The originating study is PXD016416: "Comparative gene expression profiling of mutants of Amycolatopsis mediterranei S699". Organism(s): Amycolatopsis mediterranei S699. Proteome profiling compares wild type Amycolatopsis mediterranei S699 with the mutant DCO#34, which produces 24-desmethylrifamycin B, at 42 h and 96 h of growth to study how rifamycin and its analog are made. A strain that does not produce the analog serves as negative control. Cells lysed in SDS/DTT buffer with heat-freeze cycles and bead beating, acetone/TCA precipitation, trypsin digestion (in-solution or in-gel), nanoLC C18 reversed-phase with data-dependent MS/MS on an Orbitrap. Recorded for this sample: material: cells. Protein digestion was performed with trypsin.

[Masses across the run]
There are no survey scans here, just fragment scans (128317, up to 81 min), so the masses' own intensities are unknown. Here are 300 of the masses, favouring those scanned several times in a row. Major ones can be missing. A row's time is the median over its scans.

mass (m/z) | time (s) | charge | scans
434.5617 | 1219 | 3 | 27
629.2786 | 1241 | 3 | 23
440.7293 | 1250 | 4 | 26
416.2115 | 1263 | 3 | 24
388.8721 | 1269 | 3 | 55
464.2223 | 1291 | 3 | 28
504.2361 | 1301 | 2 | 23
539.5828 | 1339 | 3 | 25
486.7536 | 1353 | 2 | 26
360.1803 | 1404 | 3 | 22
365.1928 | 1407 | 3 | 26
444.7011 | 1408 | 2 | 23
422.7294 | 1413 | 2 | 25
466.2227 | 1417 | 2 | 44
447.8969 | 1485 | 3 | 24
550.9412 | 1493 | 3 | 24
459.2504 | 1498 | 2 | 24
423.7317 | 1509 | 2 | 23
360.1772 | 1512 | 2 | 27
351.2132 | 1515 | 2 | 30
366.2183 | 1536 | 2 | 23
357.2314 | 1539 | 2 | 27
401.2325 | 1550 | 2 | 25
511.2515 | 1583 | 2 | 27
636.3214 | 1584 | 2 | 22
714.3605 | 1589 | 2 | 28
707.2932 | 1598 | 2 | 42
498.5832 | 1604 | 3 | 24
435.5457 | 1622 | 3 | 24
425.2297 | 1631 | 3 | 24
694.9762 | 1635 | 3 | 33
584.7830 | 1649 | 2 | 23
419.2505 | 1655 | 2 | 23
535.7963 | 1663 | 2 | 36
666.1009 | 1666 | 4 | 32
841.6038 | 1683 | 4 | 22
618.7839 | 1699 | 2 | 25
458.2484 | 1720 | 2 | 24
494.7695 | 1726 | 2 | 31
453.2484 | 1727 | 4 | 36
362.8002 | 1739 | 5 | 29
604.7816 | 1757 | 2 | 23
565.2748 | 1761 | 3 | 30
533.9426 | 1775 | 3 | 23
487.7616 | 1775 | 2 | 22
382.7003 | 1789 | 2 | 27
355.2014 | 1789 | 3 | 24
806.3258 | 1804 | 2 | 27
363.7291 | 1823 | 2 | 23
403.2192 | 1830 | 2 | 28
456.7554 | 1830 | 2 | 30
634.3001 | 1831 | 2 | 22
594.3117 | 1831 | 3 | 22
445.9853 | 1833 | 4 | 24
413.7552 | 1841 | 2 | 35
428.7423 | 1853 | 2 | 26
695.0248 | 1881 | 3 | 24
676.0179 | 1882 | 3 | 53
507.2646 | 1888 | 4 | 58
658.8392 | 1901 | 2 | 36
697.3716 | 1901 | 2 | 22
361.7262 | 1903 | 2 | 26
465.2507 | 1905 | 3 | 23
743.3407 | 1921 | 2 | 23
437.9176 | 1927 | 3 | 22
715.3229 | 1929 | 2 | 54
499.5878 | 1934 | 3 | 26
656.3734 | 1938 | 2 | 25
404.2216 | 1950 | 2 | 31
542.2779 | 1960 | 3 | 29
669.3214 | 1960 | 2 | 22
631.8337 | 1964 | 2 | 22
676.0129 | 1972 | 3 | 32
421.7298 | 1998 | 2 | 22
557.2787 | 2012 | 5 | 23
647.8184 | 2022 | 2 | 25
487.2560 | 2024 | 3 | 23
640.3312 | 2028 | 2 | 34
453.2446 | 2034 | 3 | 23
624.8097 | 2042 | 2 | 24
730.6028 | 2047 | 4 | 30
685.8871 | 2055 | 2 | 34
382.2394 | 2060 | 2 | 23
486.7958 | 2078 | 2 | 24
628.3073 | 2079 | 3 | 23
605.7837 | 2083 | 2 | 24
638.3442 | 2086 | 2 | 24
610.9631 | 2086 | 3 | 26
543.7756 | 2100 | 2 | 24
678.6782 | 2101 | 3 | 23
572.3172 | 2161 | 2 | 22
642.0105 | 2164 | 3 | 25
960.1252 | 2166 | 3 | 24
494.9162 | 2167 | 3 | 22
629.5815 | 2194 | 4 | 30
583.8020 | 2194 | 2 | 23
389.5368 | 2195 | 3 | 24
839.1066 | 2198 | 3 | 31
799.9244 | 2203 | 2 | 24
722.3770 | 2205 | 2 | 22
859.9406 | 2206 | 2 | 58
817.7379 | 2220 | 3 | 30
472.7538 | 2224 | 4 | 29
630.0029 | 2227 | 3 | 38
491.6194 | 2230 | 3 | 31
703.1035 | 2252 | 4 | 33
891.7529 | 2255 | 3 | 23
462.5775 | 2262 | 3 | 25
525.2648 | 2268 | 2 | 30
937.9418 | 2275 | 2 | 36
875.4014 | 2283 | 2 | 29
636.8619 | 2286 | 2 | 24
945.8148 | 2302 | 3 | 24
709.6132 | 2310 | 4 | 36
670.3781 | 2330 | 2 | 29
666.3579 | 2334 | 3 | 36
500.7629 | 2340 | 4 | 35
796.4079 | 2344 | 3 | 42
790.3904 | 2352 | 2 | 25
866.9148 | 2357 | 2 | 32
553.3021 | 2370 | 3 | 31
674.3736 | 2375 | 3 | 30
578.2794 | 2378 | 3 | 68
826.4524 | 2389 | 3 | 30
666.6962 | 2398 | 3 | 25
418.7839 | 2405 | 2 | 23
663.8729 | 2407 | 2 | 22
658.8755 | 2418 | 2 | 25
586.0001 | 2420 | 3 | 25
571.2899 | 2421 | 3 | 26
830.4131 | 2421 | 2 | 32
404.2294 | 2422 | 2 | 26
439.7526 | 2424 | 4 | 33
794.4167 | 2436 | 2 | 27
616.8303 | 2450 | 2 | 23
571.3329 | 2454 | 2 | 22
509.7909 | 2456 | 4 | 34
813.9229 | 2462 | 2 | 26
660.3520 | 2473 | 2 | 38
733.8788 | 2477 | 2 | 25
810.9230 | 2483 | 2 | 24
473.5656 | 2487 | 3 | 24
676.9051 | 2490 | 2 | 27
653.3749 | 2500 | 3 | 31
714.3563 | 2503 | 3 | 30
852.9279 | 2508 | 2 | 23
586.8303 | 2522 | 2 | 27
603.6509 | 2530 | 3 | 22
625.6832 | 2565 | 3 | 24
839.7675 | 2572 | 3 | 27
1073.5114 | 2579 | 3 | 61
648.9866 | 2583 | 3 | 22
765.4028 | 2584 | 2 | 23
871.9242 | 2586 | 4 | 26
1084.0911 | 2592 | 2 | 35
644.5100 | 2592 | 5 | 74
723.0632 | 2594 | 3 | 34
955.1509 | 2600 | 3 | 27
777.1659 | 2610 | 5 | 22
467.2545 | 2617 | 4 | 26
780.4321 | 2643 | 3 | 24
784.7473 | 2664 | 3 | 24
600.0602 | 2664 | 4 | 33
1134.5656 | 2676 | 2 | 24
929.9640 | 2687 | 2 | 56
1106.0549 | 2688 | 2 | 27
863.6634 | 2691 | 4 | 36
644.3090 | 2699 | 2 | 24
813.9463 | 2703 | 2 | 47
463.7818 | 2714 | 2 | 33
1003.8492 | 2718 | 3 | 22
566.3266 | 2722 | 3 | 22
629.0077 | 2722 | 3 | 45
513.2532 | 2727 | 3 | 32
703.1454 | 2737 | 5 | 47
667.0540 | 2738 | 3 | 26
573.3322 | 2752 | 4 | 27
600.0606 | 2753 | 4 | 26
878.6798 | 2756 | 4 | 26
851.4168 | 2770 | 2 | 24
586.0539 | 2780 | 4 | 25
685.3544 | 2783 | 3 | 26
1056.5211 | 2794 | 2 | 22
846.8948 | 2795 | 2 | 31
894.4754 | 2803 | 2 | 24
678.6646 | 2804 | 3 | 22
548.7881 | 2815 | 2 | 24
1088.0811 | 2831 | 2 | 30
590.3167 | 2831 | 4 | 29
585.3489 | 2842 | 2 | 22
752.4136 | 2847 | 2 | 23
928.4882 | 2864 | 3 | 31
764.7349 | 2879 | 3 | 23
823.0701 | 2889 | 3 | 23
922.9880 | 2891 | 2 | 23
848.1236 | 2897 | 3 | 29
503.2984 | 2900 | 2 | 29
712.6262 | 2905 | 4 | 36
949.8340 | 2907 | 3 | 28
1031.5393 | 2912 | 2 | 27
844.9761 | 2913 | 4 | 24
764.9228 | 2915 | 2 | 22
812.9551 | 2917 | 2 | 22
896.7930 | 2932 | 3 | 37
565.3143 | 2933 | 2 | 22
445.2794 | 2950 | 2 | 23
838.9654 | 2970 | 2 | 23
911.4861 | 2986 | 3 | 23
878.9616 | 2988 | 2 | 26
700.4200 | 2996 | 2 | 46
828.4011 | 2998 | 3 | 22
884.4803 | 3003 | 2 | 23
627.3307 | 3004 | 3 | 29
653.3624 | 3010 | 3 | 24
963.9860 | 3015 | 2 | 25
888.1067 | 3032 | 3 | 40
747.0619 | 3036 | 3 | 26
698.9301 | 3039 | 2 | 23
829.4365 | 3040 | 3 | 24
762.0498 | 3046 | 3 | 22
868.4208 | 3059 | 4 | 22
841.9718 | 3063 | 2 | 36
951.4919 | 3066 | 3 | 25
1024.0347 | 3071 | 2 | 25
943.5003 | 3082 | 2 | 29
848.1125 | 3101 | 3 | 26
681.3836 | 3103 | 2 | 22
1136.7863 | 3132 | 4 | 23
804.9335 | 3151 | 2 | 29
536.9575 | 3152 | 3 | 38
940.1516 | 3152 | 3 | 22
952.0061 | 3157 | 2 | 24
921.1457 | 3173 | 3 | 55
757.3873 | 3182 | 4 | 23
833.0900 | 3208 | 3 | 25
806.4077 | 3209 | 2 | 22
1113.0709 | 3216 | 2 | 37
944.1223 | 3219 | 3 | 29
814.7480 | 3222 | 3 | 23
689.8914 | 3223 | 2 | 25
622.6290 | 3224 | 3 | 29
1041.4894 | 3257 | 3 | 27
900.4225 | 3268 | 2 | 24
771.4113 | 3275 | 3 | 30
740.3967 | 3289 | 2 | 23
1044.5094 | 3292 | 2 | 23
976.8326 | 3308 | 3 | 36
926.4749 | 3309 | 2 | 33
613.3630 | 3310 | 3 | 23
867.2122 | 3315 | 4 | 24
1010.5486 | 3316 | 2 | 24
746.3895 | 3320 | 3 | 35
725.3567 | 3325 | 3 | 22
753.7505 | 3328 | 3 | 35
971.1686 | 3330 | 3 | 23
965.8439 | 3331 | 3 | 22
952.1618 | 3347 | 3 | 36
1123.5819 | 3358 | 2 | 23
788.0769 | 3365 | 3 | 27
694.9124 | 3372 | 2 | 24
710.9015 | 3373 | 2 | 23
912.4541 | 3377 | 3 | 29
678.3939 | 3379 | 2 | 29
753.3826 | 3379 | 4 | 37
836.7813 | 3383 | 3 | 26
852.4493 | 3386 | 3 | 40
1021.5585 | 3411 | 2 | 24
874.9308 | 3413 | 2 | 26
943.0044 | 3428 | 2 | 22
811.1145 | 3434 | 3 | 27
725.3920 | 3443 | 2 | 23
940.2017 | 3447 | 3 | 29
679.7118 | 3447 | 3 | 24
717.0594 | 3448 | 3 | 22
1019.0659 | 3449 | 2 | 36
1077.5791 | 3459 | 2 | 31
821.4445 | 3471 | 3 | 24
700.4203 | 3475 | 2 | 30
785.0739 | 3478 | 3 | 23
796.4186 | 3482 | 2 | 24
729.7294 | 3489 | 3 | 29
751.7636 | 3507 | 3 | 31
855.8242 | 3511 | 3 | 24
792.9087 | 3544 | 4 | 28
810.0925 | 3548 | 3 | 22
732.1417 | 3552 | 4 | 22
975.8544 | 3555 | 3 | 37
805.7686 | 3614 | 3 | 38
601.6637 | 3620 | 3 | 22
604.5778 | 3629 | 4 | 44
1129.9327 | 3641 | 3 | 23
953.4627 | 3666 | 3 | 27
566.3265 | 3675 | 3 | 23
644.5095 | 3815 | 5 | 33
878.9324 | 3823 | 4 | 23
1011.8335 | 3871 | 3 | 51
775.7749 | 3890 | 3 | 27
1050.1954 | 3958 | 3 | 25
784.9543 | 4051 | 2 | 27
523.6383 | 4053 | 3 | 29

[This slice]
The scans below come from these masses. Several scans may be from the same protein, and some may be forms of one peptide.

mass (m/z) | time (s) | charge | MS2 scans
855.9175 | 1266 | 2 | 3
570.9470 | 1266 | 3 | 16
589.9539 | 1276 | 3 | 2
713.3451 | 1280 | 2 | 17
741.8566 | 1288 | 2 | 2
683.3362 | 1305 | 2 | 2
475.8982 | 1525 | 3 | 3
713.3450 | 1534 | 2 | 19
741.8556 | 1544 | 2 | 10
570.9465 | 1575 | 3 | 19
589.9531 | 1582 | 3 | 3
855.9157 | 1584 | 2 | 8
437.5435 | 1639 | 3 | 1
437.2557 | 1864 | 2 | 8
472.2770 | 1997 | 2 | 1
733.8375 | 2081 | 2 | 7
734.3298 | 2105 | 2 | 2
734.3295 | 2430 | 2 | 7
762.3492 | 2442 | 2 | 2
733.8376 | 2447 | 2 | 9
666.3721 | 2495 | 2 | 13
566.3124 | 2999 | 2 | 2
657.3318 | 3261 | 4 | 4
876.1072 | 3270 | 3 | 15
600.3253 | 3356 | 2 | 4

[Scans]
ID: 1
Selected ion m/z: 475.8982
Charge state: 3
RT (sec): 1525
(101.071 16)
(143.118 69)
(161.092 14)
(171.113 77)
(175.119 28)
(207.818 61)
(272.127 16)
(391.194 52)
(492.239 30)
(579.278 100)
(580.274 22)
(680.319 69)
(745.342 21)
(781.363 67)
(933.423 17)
Sequence: VATGQSTTTSTTDR
Confidence: high, 99%
Other possibilities: none
From: Lysyl tRNA synthetase-like protein (RAM_08690, A0A9R0U739)
Labelled peaks: 175.119 = y1+, 391.194 = y3+, 492.239 = y4+, 579.278 = y5+, 680.319 = y6+, 781.363 = y7+, 171.113 = b2+, 143.118 = a2+, 101.071 = imm. Q

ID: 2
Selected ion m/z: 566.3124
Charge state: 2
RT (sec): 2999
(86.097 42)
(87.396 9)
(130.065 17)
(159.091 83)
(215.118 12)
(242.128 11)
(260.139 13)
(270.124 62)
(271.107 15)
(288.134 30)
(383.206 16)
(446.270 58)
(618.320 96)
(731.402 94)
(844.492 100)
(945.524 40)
Sequence: WTLLGDALSR
Confidence: high, 99%
Other possibilities: none
From: Peptidase (RAM_07645, A0A9R0NSY9)
Labelled peaks: 446.270 = y4+, 618.320 = y6+, 731.402 = y7+, 844.492 = y8+, 945.524 = y9+, 288.134 = b2+, 270.124 = b2-H2O+, 383.206 = b3-H2O+, 260.139 = a2+, 86.097 = imm. L/I, 159.091 = imm. W

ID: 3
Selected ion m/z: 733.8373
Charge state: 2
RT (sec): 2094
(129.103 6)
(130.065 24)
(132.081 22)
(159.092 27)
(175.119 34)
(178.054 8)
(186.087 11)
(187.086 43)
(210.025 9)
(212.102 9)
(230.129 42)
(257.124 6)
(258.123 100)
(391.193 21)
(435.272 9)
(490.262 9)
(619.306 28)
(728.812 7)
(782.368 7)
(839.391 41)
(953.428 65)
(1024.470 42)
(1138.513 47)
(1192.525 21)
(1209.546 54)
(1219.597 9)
Sequence: AWANANGYEVSER
Confidence: high, 99%
Other possibilities: none
From: Lysyl tRNA synthetase-like protein (RAM_08690, A0A9R0U739)
Labelled peaks: 175.119 = y1+, 391.193 = y3+, 490.262 = y4+, 619.306 = y5+, 782.368 = y6+, 839.391 = y7+, 953.428 = y8+, 1024.470 = y9+, 1138.513 = y10+, 1209.546 = y11+, 258.123 = b2+, 1192.525 = y11-NH3+, 230.129 = a2+, 186.087 = int(AN), 257.124 = int(ANA), 159.092 = imm. W

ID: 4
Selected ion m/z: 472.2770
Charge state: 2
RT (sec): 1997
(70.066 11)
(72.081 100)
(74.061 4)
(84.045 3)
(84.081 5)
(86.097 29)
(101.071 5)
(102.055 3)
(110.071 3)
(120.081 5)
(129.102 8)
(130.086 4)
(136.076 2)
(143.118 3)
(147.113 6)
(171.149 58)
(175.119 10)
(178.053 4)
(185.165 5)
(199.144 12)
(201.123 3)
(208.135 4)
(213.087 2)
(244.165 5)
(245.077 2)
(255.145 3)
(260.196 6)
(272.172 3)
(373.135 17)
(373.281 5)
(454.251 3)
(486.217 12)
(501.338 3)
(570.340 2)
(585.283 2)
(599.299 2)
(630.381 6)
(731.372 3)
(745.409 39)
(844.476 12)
Sequence: VVDEQLLK
Confidence: high, 99%
Other possibilities: none
From: Peptidase (RAM_07645, A0A9R0NSY9)
Labelled peaks: 147.113 = y1+, 260.196 = y2+, 373.281 = y3+, 501.338 = y4+, 630.381 = y5+, 745.409 = y6+, 844.476 = y7+, 199.144 = b2+, 129.102 = y1-H2O+, 130.086 = y1-NH3+, 171.149 = a2+, 245.077 = int(DE), 373.135 = int(DEQ), 486.217 = int(DEQL), 72.081 = imm. V, 84.045 = imm. E-H2O, 84.081 = imm. K-NH3, 86.097 = imm. L/I, 101.071 = imm. Q, 102.055 = imm. E

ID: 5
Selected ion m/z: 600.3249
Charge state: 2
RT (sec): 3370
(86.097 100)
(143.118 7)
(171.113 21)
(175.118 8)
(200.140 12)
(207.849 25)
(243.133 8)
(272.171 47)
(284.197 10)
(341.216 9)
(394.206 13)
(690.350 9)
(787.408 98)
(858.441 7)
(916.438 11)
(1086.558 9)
Sequence: LGLEPWDITR
Confidence: high, 99%
Other possibilities: none
From: Arsenate reductase (RAM_10260, A0A9R0NTW6)
Labelled peaks: 175.118 = y1+, 690.350 = y5+, 787.408 = y6+, 394.206 = y6++, 916.438 = y7+, 1086.558 = y9+, 171.113 = b2+, 284.197 = b3+, 143.118 = a2+, 243.133 = int(LE), 86.097 = imm. L/I

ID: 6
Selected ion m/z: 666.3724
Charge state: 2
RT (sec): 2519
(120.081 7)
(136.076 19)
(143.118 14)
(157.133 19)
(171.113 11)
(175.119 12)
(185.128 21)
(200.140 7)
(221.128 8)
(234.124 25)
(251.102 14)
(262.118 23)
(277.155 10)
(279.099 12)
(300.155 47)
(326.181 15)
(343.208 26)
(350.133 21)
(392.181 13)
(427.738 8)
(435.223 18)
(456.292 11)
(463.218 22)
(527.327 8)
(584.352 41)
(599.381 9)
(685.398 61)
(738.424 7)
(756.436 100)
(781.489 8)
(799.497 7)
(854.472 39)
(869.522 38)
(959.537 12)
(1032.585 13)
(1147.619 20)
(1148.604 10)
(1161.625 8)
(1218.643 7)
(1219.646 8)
Sequence: IADYLATGALPAR
Confidence: high, 99%
Other possibilities: none
From: Peptidase (RAM_07645, A0A9R0NSY9)
Labelled peaks: 175.119 = y1+, 343.208 = y3+, 456.292 = y4+, 527.327 = y5+, 584.352 = y6+, 685.398 = y7+, 756.436 = y8+, 869.522 = y9+, 1032.585 = y10+, 1147.619 = y11+, 1218.643 = y12+, 185.128 = b2+, 300.155 = b3+, 463.218 = b4+, 326.181 = y3-NH3+, 738.424 = y8-H2O+, 157.133 = a2+, 435.223 = a4+, 251.102 = int(DY-CO), 277.155 = int(YL), 279.099 = int(DY), 350.133 = int(ADY), 392.181 = int(DYL), 136.076 = imm. Y, 1219.646 = y12+ 13C

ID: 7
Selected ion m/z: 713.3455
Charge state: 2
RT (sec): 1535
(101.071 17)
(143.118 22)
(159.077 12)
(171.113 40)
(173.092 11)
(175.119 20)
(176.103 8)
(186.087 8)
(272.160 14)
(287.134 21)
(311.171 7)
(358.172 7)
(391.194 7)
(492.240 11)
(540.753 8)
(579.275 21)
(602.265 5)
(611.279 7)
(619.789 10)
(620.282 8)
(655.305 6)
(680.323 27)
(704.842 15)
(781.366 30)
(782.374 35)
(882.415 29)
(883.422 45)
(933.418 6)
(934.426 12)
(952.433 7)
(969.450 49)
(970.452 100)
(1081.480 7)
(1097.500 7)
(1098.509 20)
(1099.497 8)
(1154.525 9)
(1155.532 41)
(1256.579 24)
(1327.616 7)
Same neutral mass as scan 1, in a different charge state and at about the same time. Recurring here: scan 1's b2+, y1+, y3+, y4+, y5+, y6+ and y7+.
Sequence: VATGQSTTTSTTDR
Confidence: high, 99%
Other possibilities: none
From: Lysyl tRNA synthetase-like protein (RAM_08690, A0A9R0U739)
Labelled peaks: 175.119 = y1+, 391.194 = y3+, 492.240 = y4+, 579.275 = y5+, 680.323 = y6+, 781.366 = y7+, 882.415 = y8+, 969.450 = y9+, 1097.500 = y10+, 1154.525 = y11+, 171.113 = b2+, 272.160 = b3+, 952.433 = y9-NH3+, 540.753 = y10-NH3++, 619.789 = y12-NH3++, 655.305 = y13-NH3++, 311.171 = b4-H2O+, 143.118 = a2+, 704.842 = parent-NH3++, 159.077 = int(TG), 173.092 = int(AT), 186.087 = int(GQ), 287.134 = int(TGQ), 358.172 = int(ATGQ), 101.071 = imm. Q

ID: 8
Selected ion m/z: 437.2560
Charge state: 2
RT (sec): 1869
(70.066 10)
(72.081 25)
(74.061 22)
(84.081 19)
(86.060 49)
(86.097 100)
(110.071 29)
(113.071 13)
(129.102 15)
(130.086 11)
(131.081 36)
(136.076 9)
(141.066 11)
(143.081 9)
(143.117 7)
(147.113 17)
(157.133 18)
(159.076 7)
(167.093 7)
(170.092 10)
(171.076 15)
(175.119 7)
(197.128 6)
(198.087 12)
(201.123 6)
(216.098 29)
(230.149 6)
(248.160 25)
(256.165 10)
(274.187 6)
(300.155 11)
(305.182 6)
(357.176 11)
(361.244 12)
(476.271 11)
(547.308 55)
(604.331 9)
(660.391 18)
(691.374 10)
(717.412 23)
Sequence: no reliable match

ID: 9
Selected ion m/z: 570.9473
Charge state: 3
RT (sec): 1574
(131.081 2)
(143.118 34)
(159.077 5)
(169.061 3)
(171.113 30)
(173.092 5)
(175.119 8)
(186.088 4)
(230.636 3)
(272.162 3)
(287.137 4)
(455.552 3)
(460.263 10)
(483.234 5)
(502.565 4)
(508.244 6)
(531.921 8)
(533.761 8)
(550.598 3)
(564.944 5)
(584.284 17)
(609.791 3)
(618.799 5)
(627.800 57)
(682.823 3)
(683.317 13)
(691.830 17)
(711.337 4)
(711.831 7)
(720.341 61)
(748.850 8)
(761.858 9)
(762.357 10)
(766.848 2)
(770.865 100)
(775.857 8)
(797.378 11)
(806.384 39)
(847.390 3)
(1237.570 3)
Relative to scan 7, the neutral mass is about 285.14 Da heavier. Shared peaks include scan 7's b2+, b3+ and y1+.
Sequence: VATGQSTTTSTTDRER
Confidence: high, 99%
Other possibilities: none
From: Lysyl tRNA synthetase-like protein (RAM_08690, A0A9R0U739)
Labelled peaks: 175.119 = y1+, 460.263 = y3+, 230.636 = y3++, 483.234 = y8++, 533.761 = y9++, 584.284 = y10++, 627.800 = y11++, 691.830 = y12++, 720.341 = y13++, 770.865 = y14++, 806.384 = y15++, 171.113 = b2+, 272.162 = b3+, 287.137 = y2-NH3+, 847.390 = y7-NH3+, 1237.570 = y11-NH3+, 618.799 = y11-H2O++, 682.823 = y12-H2O++, 683.317 = y12-NH3++, 711.337 = y13-H2O++, 711.831 = y13-NH3++, 761.858 = y14-H2O++, 762.357 = y14-NH3++, 797.378 = y15-H2O++, 143.118 = a2+, 564.944 = parent-H2O+++, 131.081 = int(TG-CO), 159.077 = int(TG), 173.092 = int(AT), 186.088 = int(GQ)

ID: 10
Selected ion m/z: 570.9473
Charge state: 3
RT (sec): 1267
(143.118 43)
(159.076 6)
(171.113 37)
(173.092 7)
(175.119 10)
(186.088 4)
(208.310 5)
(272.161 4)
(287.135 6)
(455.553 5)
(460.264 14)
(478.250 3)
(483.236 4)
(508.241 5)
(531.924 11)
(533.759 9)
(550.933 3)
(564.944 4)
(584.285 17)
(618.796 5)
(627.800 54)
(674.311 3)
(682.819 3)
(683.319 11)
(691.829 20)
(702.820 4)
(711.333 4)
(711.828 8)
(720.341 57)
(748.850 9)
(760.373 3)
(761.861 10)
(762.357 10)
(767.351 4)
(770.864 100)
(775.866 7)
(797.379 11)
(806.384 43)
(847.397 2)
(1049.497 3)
The same precursor as scan 9, but 5 min earlier. Recurring here: that scan's y8++, y9++, y10++, y11++, y12++, y13++, y14++ and y15++.
Sequence: VATGQSTTTSTTDRER
Confidence: high, 99%
Other possibilities: none
From: Lysyl tRNA synthetase-like protein (RAM_08690, A0A9R0U739)
Labelled peaks: 175.119 = y1+, 460.264 = y3+, 483.236 = y8++, 533.759 = y9++, 584.285 = y10++, 627.800 = y11++, 691.829 = y12++, 720.341 = y13++, 770.864 = y14++, 806.384 = y15++, 171.113 = b2+, 272.161 = b3+, 287.135 = y2-NH3+, 847.397 = y7-NH3+, 1049.497 = y9-NH3+, 618.796 = y11-H2O++, 682.819 = y12-H2O++, 683.319 = y12-NH3++, 711.333 = y13-H2O++, 711.828 = y13-NH3++, 761.861 = y14-H2O++, 762.357 = y14-NH3++, 797.379 = y15-H2O++, 143.118 = a2+, 564.944 = parent-H2O+++, 159.076 = int(TG), 173.092 = int(AT), 186.088 = int(GQ)

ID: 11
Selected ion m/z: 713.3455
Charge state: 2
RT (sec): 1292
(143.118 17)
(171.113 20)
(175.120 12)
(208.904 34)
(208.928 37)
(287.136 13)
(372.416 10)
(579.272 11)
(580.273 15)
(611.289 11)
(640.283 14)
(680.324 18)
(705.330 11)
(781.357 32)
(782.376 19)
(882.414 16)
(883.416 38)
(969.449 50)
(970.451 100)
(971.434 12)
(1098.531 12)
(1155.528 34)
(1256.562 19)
Same precursor as scan 7, but 4 min earlier. The peaks in common include that scan's b2+, y1+, y5+, y6+, y7+, y8+ and y9+.
Sequence: VATGQSTTTSTTDR
Confidence: high, 99%
Other possibilities: none
From: Lysyl tRNA synthetase-like protein (RAM_08690, A0A9R0U739)
Labelled peaks: 175.120 = y1+, 579.272 = y5+, 680.324 = y6+, 781.357 = y7+, 882.414 = y8+, 969.449 = y9+, 171.113 = b2+, 143.118 = a2+, 287.136 = int(TGQ)

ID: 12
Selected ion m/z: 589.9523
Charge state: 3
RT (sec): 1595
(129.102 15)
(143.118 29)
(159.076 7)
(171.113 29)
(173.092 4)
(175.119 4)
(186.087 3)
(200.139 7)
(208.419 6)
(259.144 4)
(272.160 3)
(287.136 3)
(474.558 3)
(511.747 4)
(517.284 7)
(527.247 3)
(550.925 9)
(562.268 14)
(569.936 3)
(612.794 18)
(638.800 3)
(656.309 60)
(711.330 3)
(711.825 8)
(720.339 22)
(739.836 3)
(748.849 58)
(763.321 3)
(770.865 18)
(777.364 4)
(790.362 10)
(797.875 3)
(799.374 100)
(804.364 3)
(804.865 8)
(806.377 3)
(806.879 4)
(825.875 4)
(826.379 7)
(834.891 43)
Compared with scan 9, the neutral mass is about 57.01 Da heavier. Recurring here: that scan's b2+, b3+ and y1+. Moved by the same mass, divided by the ion's charge: that scan's y3+ to 517.284, y3++ to 259.144, y8++ to 511.747, y9++ to 562.268, y10++ to 612.794.
Sequence: VATGQSTTTSTTDRE[+57.0215]R
Confidence: medium, 70%
Other possibilities: other (very low, 30%)
From: Lysyl tRNA synthetase-like protein (RAM_08690, A0A9R0U739), if the peptide is right
Labelled peaks: 175.119 = y1+, 517.284 = y3+, 259.144 = y3++, 511.747 = y8++, 562.268 = y9++, 612.794 = y10++, 656.309 = y11++, 720.339 = y12++, 748.849 = y13++, 799.374 = y14++, 834.891 = y15++, 171.113 = b2+, 272.160 = b3+, 711.330 = y12-H2O++, 711.825 = y12-NH3++, 790.362 = y14-H2O++, 826.379 = y15-NH3++, 527.247 = b6-NH3+, 143.118 = a2+, 159.076 = int(TG), 173.092 = int(AT), 186.087 = int(GQ), 287.136 = int(TGQ)

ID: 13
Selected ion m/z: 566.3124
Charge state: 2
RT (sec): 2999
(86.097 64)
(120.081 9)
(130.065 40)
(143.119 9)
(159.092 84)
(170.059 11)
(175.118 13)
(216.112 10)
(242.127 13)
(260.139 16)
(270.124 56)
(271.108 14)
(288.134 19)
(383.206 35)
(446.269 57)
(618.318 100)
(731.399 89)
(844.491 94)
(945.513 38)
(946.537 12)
Same precursor as scan 2 and at about the same time. The peaks in common include scan 2's b2+, y4+, y6+, y7+ and y8+.
Sequence: WTLLGDALSR
Confidence: high, 99%
Other possibilities: none
From: Peptidase (RAM_07645, A0A9R0NSY9)
Labelled peaks: 175.118 = y1+, 446.269 = y4+, 618.318 = y6+, 731.399 = y7+, 844.491 = y8+, 288.134 = b2+, 270.124 = b2-H2O+, 383.206 = b3-H2O+, 260.139 = a2+, 86.097 = imm. L/I, 159.092 = imm. W

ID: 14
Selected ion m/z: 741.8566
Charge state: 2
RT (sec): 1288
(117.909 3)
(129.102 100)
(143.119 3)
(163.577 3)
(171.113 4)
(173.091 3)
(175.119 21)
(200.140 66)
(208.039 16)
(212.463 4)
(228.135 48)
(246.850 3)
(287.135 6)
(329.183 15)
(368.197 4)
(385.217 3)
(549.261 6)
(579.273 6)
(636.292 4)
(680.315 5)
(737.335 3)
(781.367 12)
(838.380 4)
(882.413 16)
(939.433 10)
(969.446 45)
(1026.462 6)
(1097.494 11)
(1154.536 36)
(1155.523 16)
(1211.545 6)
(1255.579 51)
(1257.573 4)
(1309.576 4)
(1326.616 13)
Sequence: no peptide assigned

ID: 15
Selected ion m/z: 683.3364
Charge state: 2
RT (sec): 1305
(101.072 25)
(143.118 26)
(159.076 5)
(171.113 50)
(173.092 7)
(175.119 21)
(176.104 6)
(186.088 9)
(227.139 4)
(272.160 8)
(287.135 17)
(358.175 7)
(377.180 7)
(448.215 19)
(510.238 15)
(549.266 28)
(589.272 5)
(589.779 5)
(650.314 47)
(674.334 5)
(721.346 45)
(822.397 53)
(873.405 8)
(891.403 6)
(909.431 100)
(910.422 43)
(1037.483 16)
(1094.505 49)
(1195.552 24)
Sequence: VATGQSTATTASDR
Confidence: high, 99%
Other possibilities: none
From: a variant or close relative of Lysyl tRNA synthetase-like protein (RAM_08690, A0A9R0U739)
Labelled peaks: 175.119 = y1+, 377.180 = y3+, 448.215 = y4+, 549.266 = y5+, 650.314 = y6+, 721.346 = y7+, 822.397 = y8+, 909.431 = y9+, 1037.483 = y10+, 1094.505 = y11+, 1195.552 = y12+, 171.113 = b2+, 272.160 = b3+, 891.403 = y9-H2O+, 510.238 = y10-H2O++, 589.272 = y12-H2O++, 589.779 = y12-NH3++, 143.118 = a2+, 674.334 = parent-H2O++, 159.076 = int(TG), 173.092 = int(AT), 186.088 = int(GQ), 287.135 = int(TGQ), 358.175 = int(ATGQ), 101.072 = imm. Q

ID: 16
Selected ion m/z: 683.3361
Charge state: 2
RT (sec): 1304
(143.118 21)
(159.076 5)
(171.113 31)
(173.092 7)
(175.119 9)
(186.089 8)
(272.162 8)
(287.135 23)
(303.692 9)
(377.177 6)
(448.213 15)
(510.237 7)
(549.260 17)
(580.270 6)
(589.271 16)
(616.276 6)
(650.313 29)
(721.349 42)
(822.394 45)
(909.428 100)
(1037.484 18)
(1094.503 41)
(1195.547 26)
The same precursor as scan 15 and at about the same time. The peaks in common include scan 15's y5+, y6+, y7+, y8+, y9+, y10+, y11+ and y12+.
Sequence: VATGQSTATTASDR
Confidence: high, 99%
Other possibilities: none
From: a variant or close relative of Lysyl tRNA synthetase-like protein (RAM_08690, A0A9R0U739)
Labelled peaks: 175.119 = y1+, 377.177 = y3+, 448.213 = y4+, 549.260 = y5+, 650.313 = y6+, 721.349 = y7+, 822.394 = y8+, 909.428 = y9+, 1037.484 = y10+, 1094.503 = y11+, 1195.547 = y12+, 171.113 = b2+, 272.162 = b3+, 510.237 = y10-H2O++, 589.271 = y12-H2O++, 143.118 = a2+, 159.076 = int(TG), 173.092 = int(AT), 186.089 = int(GQ), 287.135 = int(TGQ)

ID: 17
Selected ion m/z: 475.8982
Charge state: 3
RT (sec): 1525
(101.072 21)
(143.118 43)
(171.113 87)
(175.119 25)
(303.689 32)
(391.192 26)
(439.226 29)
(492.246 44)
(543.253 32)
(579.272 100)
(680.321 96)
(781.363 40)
The same precursor as scan 1 and at about the same time. Shared peaks include scan 1's b2+, y1+, y3+, y4+, y5+, y6+ and y7+.
Sequence: VATGQSTTTSTTDR
Confidence: high, 99%
Other possibilities: none
From: Lysyl tRNA synthetase-like protein (RAM_08690, A0A9R0U739)
Labelled peaks: 175.119 = y1+, 391.192 = y3+, 492.246 = y4+, 579.272 = y5+, 680.321 = y6+, 781.363 = y7+, 171.113 = b2+, 439.226 = b5-H2O+, 143.118 = a2+, 101.072 = imm. Q

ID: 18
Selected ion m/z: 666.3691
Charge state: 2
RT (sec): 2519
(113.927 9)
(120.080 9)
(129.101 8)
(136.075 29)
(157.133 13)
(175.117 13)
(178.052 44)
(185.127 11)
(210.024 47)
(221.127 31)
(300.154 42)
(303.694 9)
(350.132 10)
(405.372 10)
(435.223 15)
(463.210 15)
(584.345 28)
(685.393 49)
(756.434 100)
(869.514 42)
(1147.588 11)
Same precursor as scan 6 and at about the same time. The peaks in common include scan 6's b2+, b3+, b4+, y1+, y6+, y7+, y8+ and y9+.
Sequence: IADYLATGALPAR
Confidence: high, 99%
Other possibilities: none
From: Peptidase (RAM_07645, A0A9R0NSY9)
Labelled peaks: 175.117 = y1+, 584.345 = y6+, 685.393 = y7+, 756.434 = y8+, 869.514 = y9+, 185.127 = b2+, 300.154 = b3+, 463.210 = b4+, 157.133 = a2+, 435.223 = a4+, 350.132 = int(ADY), 136.075 = imm. Y

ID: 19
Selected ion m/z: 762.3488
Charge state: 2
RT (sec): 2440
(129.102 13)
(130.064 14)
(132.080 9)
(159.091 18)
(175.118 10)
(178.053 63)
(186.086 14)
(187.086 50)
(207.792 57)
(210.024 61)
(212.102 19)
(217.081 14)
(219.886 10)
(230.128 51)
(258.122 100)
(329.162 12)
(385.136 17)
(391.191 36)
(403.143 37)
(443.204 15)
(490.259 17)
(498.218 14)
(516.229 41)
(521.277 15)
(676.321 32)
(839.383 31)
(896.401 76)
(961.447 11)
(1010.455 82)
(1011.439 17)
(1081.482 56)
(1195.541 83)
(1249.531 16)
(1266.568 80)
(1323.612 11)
Compared with scan 3, this peptide measures about 57.02 Da heavier. The peaks in common include scan 3's b2+, y1+, y3+ and y4+. Moved by the same mass: scan 3's y5+ to 676.321, y6+ to 839.383, y7+ to 896.401, y8+ to 1010.455, y9+ to 1081.482.
Sequence: AWANANGYE[+57.0215]VSER
Confidence: fairly high, 90%
Other possibilities: none
From: Lysyl tRNA synthetase-like protein (RAM_08690, A0A9R0U739)
Labelled peaks: 175.118 = y1+, 391.191 = y3+, 490.259 = y4+, 676.321 = y5+, 839.383 = y6+, 896.401 = y7+, 1010.455 = y8+, 1081.482 = y9+, 1195.541 = y10+, 1266.568 = y11+, 258.122 = b2+, 329.162 = b3+, 443.204 = b4+, 1249.531 = y11-NH3+, 230.128 = a2+, 186.086 = int(AN), 217.081 = int(SE), 159.091 = imm. W

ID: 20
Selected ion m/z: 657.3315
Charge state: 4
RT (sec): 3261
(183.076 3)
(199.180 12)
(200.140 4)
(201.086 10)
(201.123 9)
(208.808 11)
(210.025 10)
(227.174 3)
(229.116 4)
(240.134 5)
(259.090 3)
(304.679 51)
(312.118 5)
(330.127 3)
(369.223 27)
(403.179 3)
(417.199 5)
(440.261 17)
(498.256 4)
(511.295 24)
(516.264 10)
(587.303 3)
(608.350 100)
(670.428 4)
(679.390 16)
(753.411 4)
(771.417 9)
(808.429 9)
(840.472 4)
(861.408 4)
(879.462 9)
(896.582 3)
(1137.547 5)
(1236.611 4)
Sequence: LSSEVIAAYEQAQVEEAEAPAAPPR
Confidence: high, 99%
Other possibilities: none
From: Lysyl tRNA synthetase-like protein (RAM_08690, A0A9R0U739)
Labelled peaks: 369.223 = y3+, 440.261 = y4+, 511.295 = y5+, 608.350 = y6+, 304.679 = y6++, 679.390 = y7+, 808.429 = y8+, 879.462 = y9+, 1137.547 = y11+, 1236.611 = y12+, 201.123 = b2+, 417.199 = b4+, 516.264 = b5+, 771.417 = b8+, 498.256 = b5-H2O+, 753.411 = b8-H2O+, 183.076 = int(EA-H2O), 201.086 = int(EA), 229.116 = int(EV), 240.134 = int(APA), 259.090 = int(EE), 312.118 = int(EEA-H2O), 330.127 = int(EEA), 403.179 = int(SSEV)

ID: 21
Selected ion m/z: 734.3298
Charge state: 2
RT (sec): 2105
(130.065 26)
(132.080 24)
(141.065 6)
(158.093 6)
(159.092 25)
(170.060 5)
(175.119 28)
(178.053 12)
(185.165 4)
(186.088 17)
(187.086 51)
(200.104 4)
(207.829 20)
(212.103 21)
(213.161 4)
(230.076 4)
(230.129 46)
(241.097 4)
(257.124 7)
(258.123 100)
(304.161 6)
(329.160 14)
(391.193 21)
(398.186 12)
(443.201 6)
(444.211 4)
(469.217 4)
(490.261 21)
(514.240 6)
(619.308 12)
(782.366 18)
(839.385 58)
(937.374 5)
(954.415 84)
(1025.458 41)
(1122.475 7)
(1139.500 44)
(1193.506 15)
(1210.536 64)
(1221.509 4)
Against scan 3, this peptide measures about 0.98 Da heavier. Recurring here: scan 3's b2+, y1+, y3+, y4+, y5+, y6+ and y7+. Moved by the same mass: that scan's y8+ to 954.415, y9+ to 1025.458, y10+ to 1139.500, y11+ to 1210.536.
Sequence: AWANAN[+0.9840]GYEVSER
Confidence: high, 99%
Other possibilities: none
From: Lysyl tRNA synthetase-like protein (RAM_08690, A0A9R0U739)
Labelled peaks: 175.119 = y1+, 304.161 = y2+, 391.193 = y3+, 490.261 = y4+, 619.308 = y5+, 782.366 = y6+, 839.385 = y7+, 954.415 = y8+, 1025.458 = y9+, 1139.500 = y10+, 1210.536 = y11+, 258.123 = b2+, 329.160 = b3+, 443.201 = b4+, 514.240 = b5+, 158.093 = y1-NH3+, 1122.475 = y10-NH3+, 1193.506 = y11-NH3+, 230.129 = a2+, 186.088 = int(AN), 257.124 = int(ANA), 159.092 = imm. W

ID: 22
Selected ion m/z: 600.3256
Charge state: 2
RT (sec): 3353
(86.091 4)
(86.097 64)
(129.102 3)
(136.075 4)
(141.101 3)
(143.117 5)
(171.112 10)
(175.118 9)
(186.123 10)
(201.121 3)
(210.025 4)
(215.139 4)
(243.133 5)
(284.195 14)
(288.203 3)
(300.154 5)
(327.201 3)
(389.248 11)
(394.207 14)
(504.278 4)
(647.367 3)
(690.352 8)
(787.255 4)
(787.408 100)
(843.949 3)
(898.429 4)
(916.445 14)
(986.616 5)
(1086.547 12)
The same precursor as scan 5 and at about the same time. The peaks in common include that scan's b2+, b3+, y1+, y5+, y6+, y6++, y7+ and y9+.
Sequence: LGLEPWDITR
Confidence: high, 99%
Other possibilities: none
From: Arsenate reductase (RAM_10260, A0A9R0NTW6)
Labelled peaks: 175.118 = y1+, 389.248 = y3+, 504.278 = y4+, 690.352 = y5+, 787.408 = y6+, 394.207 = y6++, 916.445 = y7+, 1086.547 = y9+, 171.112 = b2+, 284.195 = b3+, 898.429 = y7-H2O+, 143.117 = a2+, 215.139 = int(IT), 243.133 = int(LE), 300.154 = int(GLE), 86.097 = imm. L/I

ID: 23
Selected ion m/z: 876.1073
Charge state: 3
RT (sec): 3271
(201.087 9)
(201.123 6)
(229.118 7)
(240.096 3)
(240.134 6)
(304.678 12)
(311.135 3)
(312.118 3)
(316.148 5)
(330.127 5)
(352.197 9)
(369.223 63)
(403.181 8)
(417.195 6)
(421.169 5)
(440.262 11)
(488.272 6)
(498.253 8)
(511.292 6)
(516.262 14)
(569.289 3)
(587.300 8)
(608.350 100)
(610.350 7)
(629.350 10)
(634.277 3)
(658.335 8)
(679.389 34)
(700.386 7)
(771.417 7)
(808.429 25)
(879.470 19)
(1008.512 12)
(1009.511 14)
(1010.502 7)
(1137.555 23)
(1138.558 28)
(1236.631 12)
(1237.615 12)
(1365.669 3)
Same neutral mass as scan 20, at another charge and at about the same time. The peaks in common include that scan's y5+, y6+, y6++, y7+, y8+, y9+, y11+ and y12+.
Sequence: LSSEVIAAYEQAQVEEAEAPAAPPR
Confidence: high, 99%
Other possibilities: none
From: Lysyl tRNA synthetase-like protein (RAM_08690, A0A9R0U739)
Labelled peaks: 369.223 = y3+, 440.262 = y4+, 511.292 = y5+, 608.350 = y6+, 304.678 = y6++, 679.389 = y7+, 808.429 = y8+, 879.470 = y9+, 1008.512 = y10+, 1137.555 = y11+, 569.289 = y11++, 1236.631 = y12+, 201.123 = b2+, 417.195 = b4+, 516.262 = b5+, 629.350 = b6+, 700.386 = b7+, 771.417 = b8+, 352.197 = y3-NH3+, 498.253 = b5-H2O+, 488.272 = a5+, 201.087 = int(EA), 229.118 = int(EV), 240.134 = int(APA), 312.118 = int(EEA-H2O), 316.148 = int(SEV), 330.127 = int(EEA), 403.181 = int(SSEV), 421.169 = int(YEQ), 1009.511 = y10+ 13C, 1138.558 = y11+ 13C

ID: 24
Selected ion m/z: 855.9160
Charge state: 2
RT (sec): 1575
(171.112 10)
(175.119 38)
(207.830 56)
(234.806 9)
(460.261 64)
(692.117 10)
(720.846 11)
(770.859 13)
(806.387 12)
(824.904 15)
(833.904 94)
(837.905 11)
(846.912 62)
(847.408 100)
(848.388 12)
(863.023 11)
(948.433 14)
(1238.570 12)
Same neutral mass as scan 9, at another charge and at about the same time. Shared peaks include scan 9's b2+, y1+, y3+, y14++ and y15++.
Sequence: VATGQSTTTSTTDRER
Confidence: fairly high, 90%
Other possibilities: none
From: Lysyl tRNA synthetase-like protein (RAM_08690, A0A9R0U739)
Labelled peaks: 175.119 = y1+, 460.261 = y3+, 770.859 = y14++, 806.387 = y15++, 171.112 = b2+, 847.408 = b9+, 948.433 = y8-NH3+, 846.912 = parent-H2O++

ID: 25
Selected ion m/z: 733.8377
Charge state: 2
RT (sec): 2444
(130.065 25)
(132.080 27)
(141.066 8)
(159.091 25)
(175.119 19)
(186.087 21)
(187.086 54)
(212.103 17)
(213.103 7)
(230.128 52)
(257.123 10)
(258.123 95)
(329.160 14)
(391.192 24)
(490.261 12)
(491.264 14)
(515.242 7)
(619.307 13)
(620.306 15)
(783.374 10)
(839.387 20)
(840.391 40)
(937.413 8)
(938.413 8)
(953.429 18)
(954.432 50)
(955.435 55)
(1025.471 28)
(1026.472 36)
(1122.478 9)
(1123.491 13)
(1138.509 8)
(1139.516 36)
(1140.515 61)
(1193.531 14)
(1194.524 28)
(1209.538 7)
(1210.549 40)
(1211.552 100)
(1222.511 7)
Same precursor as scan 3, but 6 min later. Shared peaks include scan 3's y1+, y3+, y4+, y5+, y7+, y8+, y10+ and y11+.
Sequence: AWANANGYEVSER
Confidence: high, 99%
Other possibilities: none
From: Lysyl tRNA synthetase-like protein (RAM_08690, A0A9R0U739)
Labelled peaks: 175.119 = y1+, 391.192 = y3+, 490.261 = y4+, 619.307 = y5+, 839.387 = y7+, 953.429 = y8+, 1138.509 = y10+, 1209.538 = y11+, 258.123 = b2+, 329.160 = b3+, 230.128 = a2+, 257.123 = int(ANA), 159.091 = imm. W

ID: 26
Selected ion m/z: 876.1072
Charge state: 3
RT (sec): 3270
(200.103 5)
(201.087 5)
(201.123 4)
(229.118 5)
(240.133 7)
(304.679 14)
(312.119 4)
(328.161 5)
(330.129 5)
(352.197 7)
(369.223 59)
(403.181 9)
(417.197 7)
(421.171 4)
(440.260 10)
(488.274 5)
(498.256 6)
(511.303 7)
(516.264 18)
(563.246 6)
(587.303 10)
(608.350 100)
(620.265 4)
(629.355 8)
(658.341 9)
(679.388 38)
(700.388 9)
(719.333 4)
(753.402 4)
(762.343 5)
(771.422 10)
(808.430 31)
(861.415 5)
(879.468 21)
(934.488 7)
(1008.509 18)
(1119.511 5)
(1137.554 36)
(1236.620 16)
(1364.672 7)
The same precursor as scan 23 and at about the same time. Shared peaks include that scan's y6+, y6++, y7+, y8+, y9+, y10+, y11+ and y12+.
Sequence: LSSEVIAAYEQAQVEEAEAPAAPPR
Confidence: high, 99%
Other possibilities: none
From: Lysyl tRNA synthetase-like protein (RAM_08690, A0A9R0U739)
Labelled peaks: 369.223 = y3+, 440.260 = y4+, 511.303 = y5+, 608.350 = y6+, 304.679 = y6++, 679.388 = y7+, 808.430 = y8+, 879.468 = y9+, 1008.509 = y10+, 1137.554 = y11+, 1236.620 = y12+, 1364.672 = y13+, 201.123 = b2+, 417.197 = b4+, 516.264 = b5+, 629.355 = b6+, 700.388 = b7+, 771.422 = b8+, 934.488 = b9+, 352.197 = y3-NH3+, 498.256 = b5-H2O+, 488.274 = a5+, 200.103 = int(QA), 201.087 = int(EA), 229.118 = int(EV), 240.133 = int(APA), 312.119 = int(EEA-H2O), 328.161 = int(QAQ), 330.129 = int(EEA), 403.181 = int(SSEV), 421.171 = int(YEQ)

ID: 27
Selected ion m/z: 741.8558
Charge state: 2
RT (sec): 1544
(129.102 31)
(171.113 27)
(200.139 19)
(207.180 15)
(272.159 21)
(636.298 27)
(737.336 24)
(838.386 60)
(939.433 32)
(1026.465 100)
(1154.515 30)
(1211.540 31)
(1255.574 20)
Against scan 7, the neutral mass is about 57.02 Da heavier. Recurring here: that scan's b2+ and b3+. Shifted by that mass: that scan's y5+ to 636.298, y6+ to 737.336, y7+ to 838.386, y8+ to 939.433, y9+ to 1026.465.
Sequence: VATGQSTTTSTTD[+57.0215]R
Confidence: medium, 70%
Other possibilities: other (very low, 30%)
From: Lysyl tRNA synthetase-like protein (RAM_08690, A0A9R0U739), if the peptide is right
Labelled peaks: 636.298 = y5+, 737.336 = y6+, 838.386 = y7+, 939.433 = y8+, 1026.465 = y9+, 1154.515 = y10+, 1211.540 = y11+, 171.113 = b2+, 272.159 = b3+

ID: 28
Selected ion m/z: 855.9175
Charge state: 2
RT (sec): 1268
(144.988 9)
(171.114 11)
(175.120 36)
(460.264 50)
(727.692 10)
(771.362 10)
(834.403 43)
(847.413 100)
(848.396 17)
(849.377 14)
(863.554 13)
Same neutral mass as scan 9, in a different charge state, but 5 min earlier. Recurring here: that scan's b2+, y1+ and y3+.
Sequence: VATGQSTTTSTTDRER
Confidence: fairly high, 90%
Other possibilities: none
From: Lysyl tRNA synthetase-like protein (RAM_08690, A0A9R0U739)
Labelled peaks: 175.120 = y1+, 460.264 = y3+, 171.114 = b2+, 847.413 = b9+

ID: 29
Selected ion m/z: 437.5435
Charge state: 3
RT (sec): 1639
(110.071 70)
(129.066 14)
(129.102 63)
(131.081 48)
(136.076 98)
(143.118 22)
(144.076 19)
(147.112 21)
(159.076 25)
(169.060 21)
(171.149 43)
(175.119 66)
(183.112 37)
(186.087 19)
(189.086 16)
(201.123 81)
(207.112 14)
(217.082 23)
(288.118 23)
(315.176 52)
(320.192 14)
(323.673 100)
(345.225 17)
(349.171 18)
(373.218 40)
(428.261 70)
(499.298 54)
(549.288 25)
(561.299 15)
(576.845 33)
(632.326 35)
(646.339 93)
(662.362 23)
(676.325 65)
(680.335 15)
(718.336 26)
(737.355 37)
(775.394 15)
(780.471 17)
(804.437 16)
Sequence: no reliable match

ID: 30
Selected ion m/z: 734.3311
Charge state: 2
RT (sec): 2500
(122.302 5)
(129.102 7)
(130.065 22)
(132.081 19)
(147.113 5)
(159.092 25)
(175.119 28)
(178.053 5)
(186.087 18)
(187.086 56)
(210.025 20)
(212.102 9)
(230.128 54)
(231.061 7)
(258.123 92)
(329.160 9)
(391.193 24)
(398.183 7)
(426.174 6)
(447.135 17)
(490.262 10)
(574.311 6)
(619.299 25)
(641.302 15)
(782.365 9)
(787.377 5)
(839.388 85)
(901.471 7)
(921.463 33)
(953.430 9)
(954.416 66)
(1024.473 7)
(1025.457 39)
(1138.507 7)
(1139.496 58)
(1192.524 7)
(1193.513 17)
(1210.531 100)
The same precursor as scan 21, but 7 min later. The peaks in common include scan 21's y4+, y5+, y6+, y7+, y8+, y9+, y10+ and y11+.
Sequence: AWANAN[+0.9840]GYEVSER
Confidence: high, 99%
Other possibilities: none
From: Lysyl tRNA synthetase-like protein (RAM_08690, A0A9R0U739)
Labelled peaks: 175.119 = y1+, 391.193 = y3+, 490.262 = y4+, 619.299 = y5+, 782.365 = y6+, 839.388 = y7+, 954.416 = y8+, 1025.457 = y9+, 1139.496 = y10+, 1210.531 = y11+, 258.123 = b2+, 329.160 = b3+, 1192.524 = y11-H2O+, 1193.513 = y11-NH3+, 426.174 = b4-NH3+, 230.128 = a2+, 186.087 = int(AN), 159.092 = imm. W

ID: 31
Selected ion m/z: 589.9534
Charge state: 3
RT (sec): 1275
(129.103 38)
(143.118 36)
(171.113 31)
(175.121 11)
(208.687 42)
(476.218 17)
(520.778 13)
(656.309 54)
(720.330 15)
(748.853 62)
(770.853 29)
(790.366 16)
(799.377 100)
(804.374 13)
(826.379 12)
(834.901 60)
Sequence: VATGQSTTTSTTD[+57.0215]RER
Confidence: very low, 20%
Other possibilities: VATGQSTTTSTTDRE[+57.0215]R (very low, 15%); other (medium, 65%)
The peaks do not settle the modification site.
From: Lysyl tRNA synthetase-like protein (RAM_08690, A0A9R0U739), if the peptide is right
Labelled peaks (best match): 175.121 = y1+, 656.309 = y11++, 720.330 = y12++, 748.853 = y13++, 799.377 = y14++, 834.901 = y15++, 171.113 = b2+, 790.366 = y14-H2O++, 826.379 = y15-NH3++, 143.118 = a2+

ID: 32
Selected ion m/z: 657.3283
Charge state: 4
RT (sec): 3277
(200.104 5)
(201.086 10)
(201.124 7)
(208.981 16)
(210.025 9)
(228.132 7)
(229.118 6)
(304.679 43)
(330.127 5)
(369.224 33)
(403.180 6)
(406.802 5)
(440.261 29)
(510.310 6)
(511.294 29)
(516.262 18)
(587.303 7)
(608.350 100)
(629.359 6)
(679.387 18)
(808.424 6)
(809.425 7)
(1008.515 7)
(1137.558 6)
The same precursor as scan 20 and at about the same time. The peaks in common include that scan's y3+, y4+, y5+, y6+, y6++, y7+, y8+ and y11+.
Sequence: LSSEVIAAYEQAQVEEAEAPAAPPR
Confidence: fairly high, 90%
Other possibilities: none
From: Lysyl tRNA synthetase-like protein (RAM_08690, A0A9R0U739)
Labelled peaks: 369.224 = y3+, 440.261 = y4+, 511.294 = y5+, 608.350 = y6+, 304.679 = y6++, 679.387 = y7+, 808.424 = y8+, 1008.515 = y10+, 1137.558 = y11+, 201.124 = b2+, 516.262 = b5+, 629.359 = b6+, 200.104 = int(QA), 201.086 = int(EA), 229.118 = int(EV), 330.127 = int(EEA), 403.180 = int(SSEV)

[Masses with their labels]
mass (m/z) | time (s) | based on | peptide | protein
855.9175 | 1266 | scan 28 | VATGQSTTTSTTDRER | Lysyl tRNA synthetase-like protein (A0A9R0U739)
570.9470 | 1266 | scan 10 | VATGQSTTTSTTDRER | Lysyl tRNA synthetase-like protein (A0A9R0U739)
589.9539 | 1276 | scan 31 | VATGQSTTTSTTD[+57.0215]RER (only a guess) | Lysyl tRNA synthetase-like protein (A0A9R0U739), if the peptide is right
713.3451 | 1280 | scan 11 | VATGQSTTTSTTDR | Lysyl tRNA synthetase-like protein (A0A9R0U739)
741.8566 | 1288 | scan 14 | unknown | -
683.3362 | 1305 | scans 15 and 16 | VATGQSTATTASDR | a variant or close relative of Lysyl tRNA synthetase-like protein (A0A9R0U739)
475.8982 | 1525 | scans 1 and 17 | VATGQSTTTSTTDR | Lysyl tRNA synthetase-like protein (A0A9R0U739)
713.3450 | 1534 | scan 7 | VATGQSTTTSTTDR | Lysyl tRNA synthetase-like protein (A0A9R0U739)
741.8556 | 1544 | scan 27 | VATGQSTTTSTTD[+57.0215]R (uncertain) | Lysyl tRNA synthetase-like protein (A0A9R0U739), if the peptide is right
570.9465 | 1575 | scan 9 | VATGQSTTTSTTDRER | Lysyl tRNA synthetase-like protein (A0A9R0U739)
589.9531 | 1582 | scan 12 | VATGQSTTTSTTDRE[+57.0215]R (uncertain) | Lysyl tRNA synthetase-like protein (A0A9R0U739), if the peptide is right
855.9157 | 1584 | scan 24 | VATGQSTTTSTTDRER | Lysyl tRNA synthetase-like protein (A0A9R0U739)
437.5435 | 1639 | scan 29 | unknown | -
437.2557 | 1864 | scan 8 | unknown | -
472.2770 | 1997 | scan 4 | VVDEQLLK | Peptidase (A0A9R0NSY9)
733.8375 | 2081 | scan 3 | AWANANGYEVSER | Lysyl tRNA synthetase-like protein (A0A9R0U739)
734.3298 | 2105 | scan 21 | AWANAN[+0.9840]GYEVSER | Lysyl tRNA synthetase-like protein (A0A9R0U739)
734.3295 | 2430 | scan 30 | AWANAN[+0.9840]GYEVSER | Lysyl tRNA synthetase-like protein (A0A9R0U739)
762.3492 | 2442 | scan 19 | AWANANGYE[+57.0215]VSER | Lysyl tRNA synthetase-like protein (A0A9R0U739)
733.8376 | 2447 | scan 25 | AWANANGYEVSER | Lysyl tRNA synthetase-like protein (A0A9R0U739)
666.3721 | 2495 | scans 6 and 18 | IADYLATGALPAR | Peptidase (A0A9R0NSY9)
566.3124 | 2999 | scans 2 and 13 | WTLLGDALSR | Peptidase (A0A9R0NSY9)
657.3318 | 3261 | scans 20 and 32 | LSSEVIAAYEQAQVEEAEAPAAPPR | Lysyl tRNA synthetase-like protein (A0A9R0U739)
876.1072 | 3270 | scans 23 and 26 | LSSEVIAAYEQAQVEEAEAPAAPPR | Lysyl tRNA synthetase-like protein (A0A9R0U739)
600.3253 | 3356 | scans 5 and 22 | LGLEPWDITR | Arsenate reductase (A0A9R0NTW6)

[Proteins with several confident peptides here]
- Scans 1, 3, 7, 9, 10, 11, 15, 16, 17, 19, 20, 21, 23, 24, 25, 26, 28, 30 and 32: 5 peptides of Lysyl tRNA synthetase-like protein (RAM_08690, A0A9R0U739) or of its close relatives. Scans 12, 27 and 31 may belong here too.
- Scans 2, 4, 6, 13 and 18: 3 peptides of Peptidase (RAM_07645, A0A9R0NSY9). These scans cover residues 277-284, 313-322 and 465-477 of its 518 residues.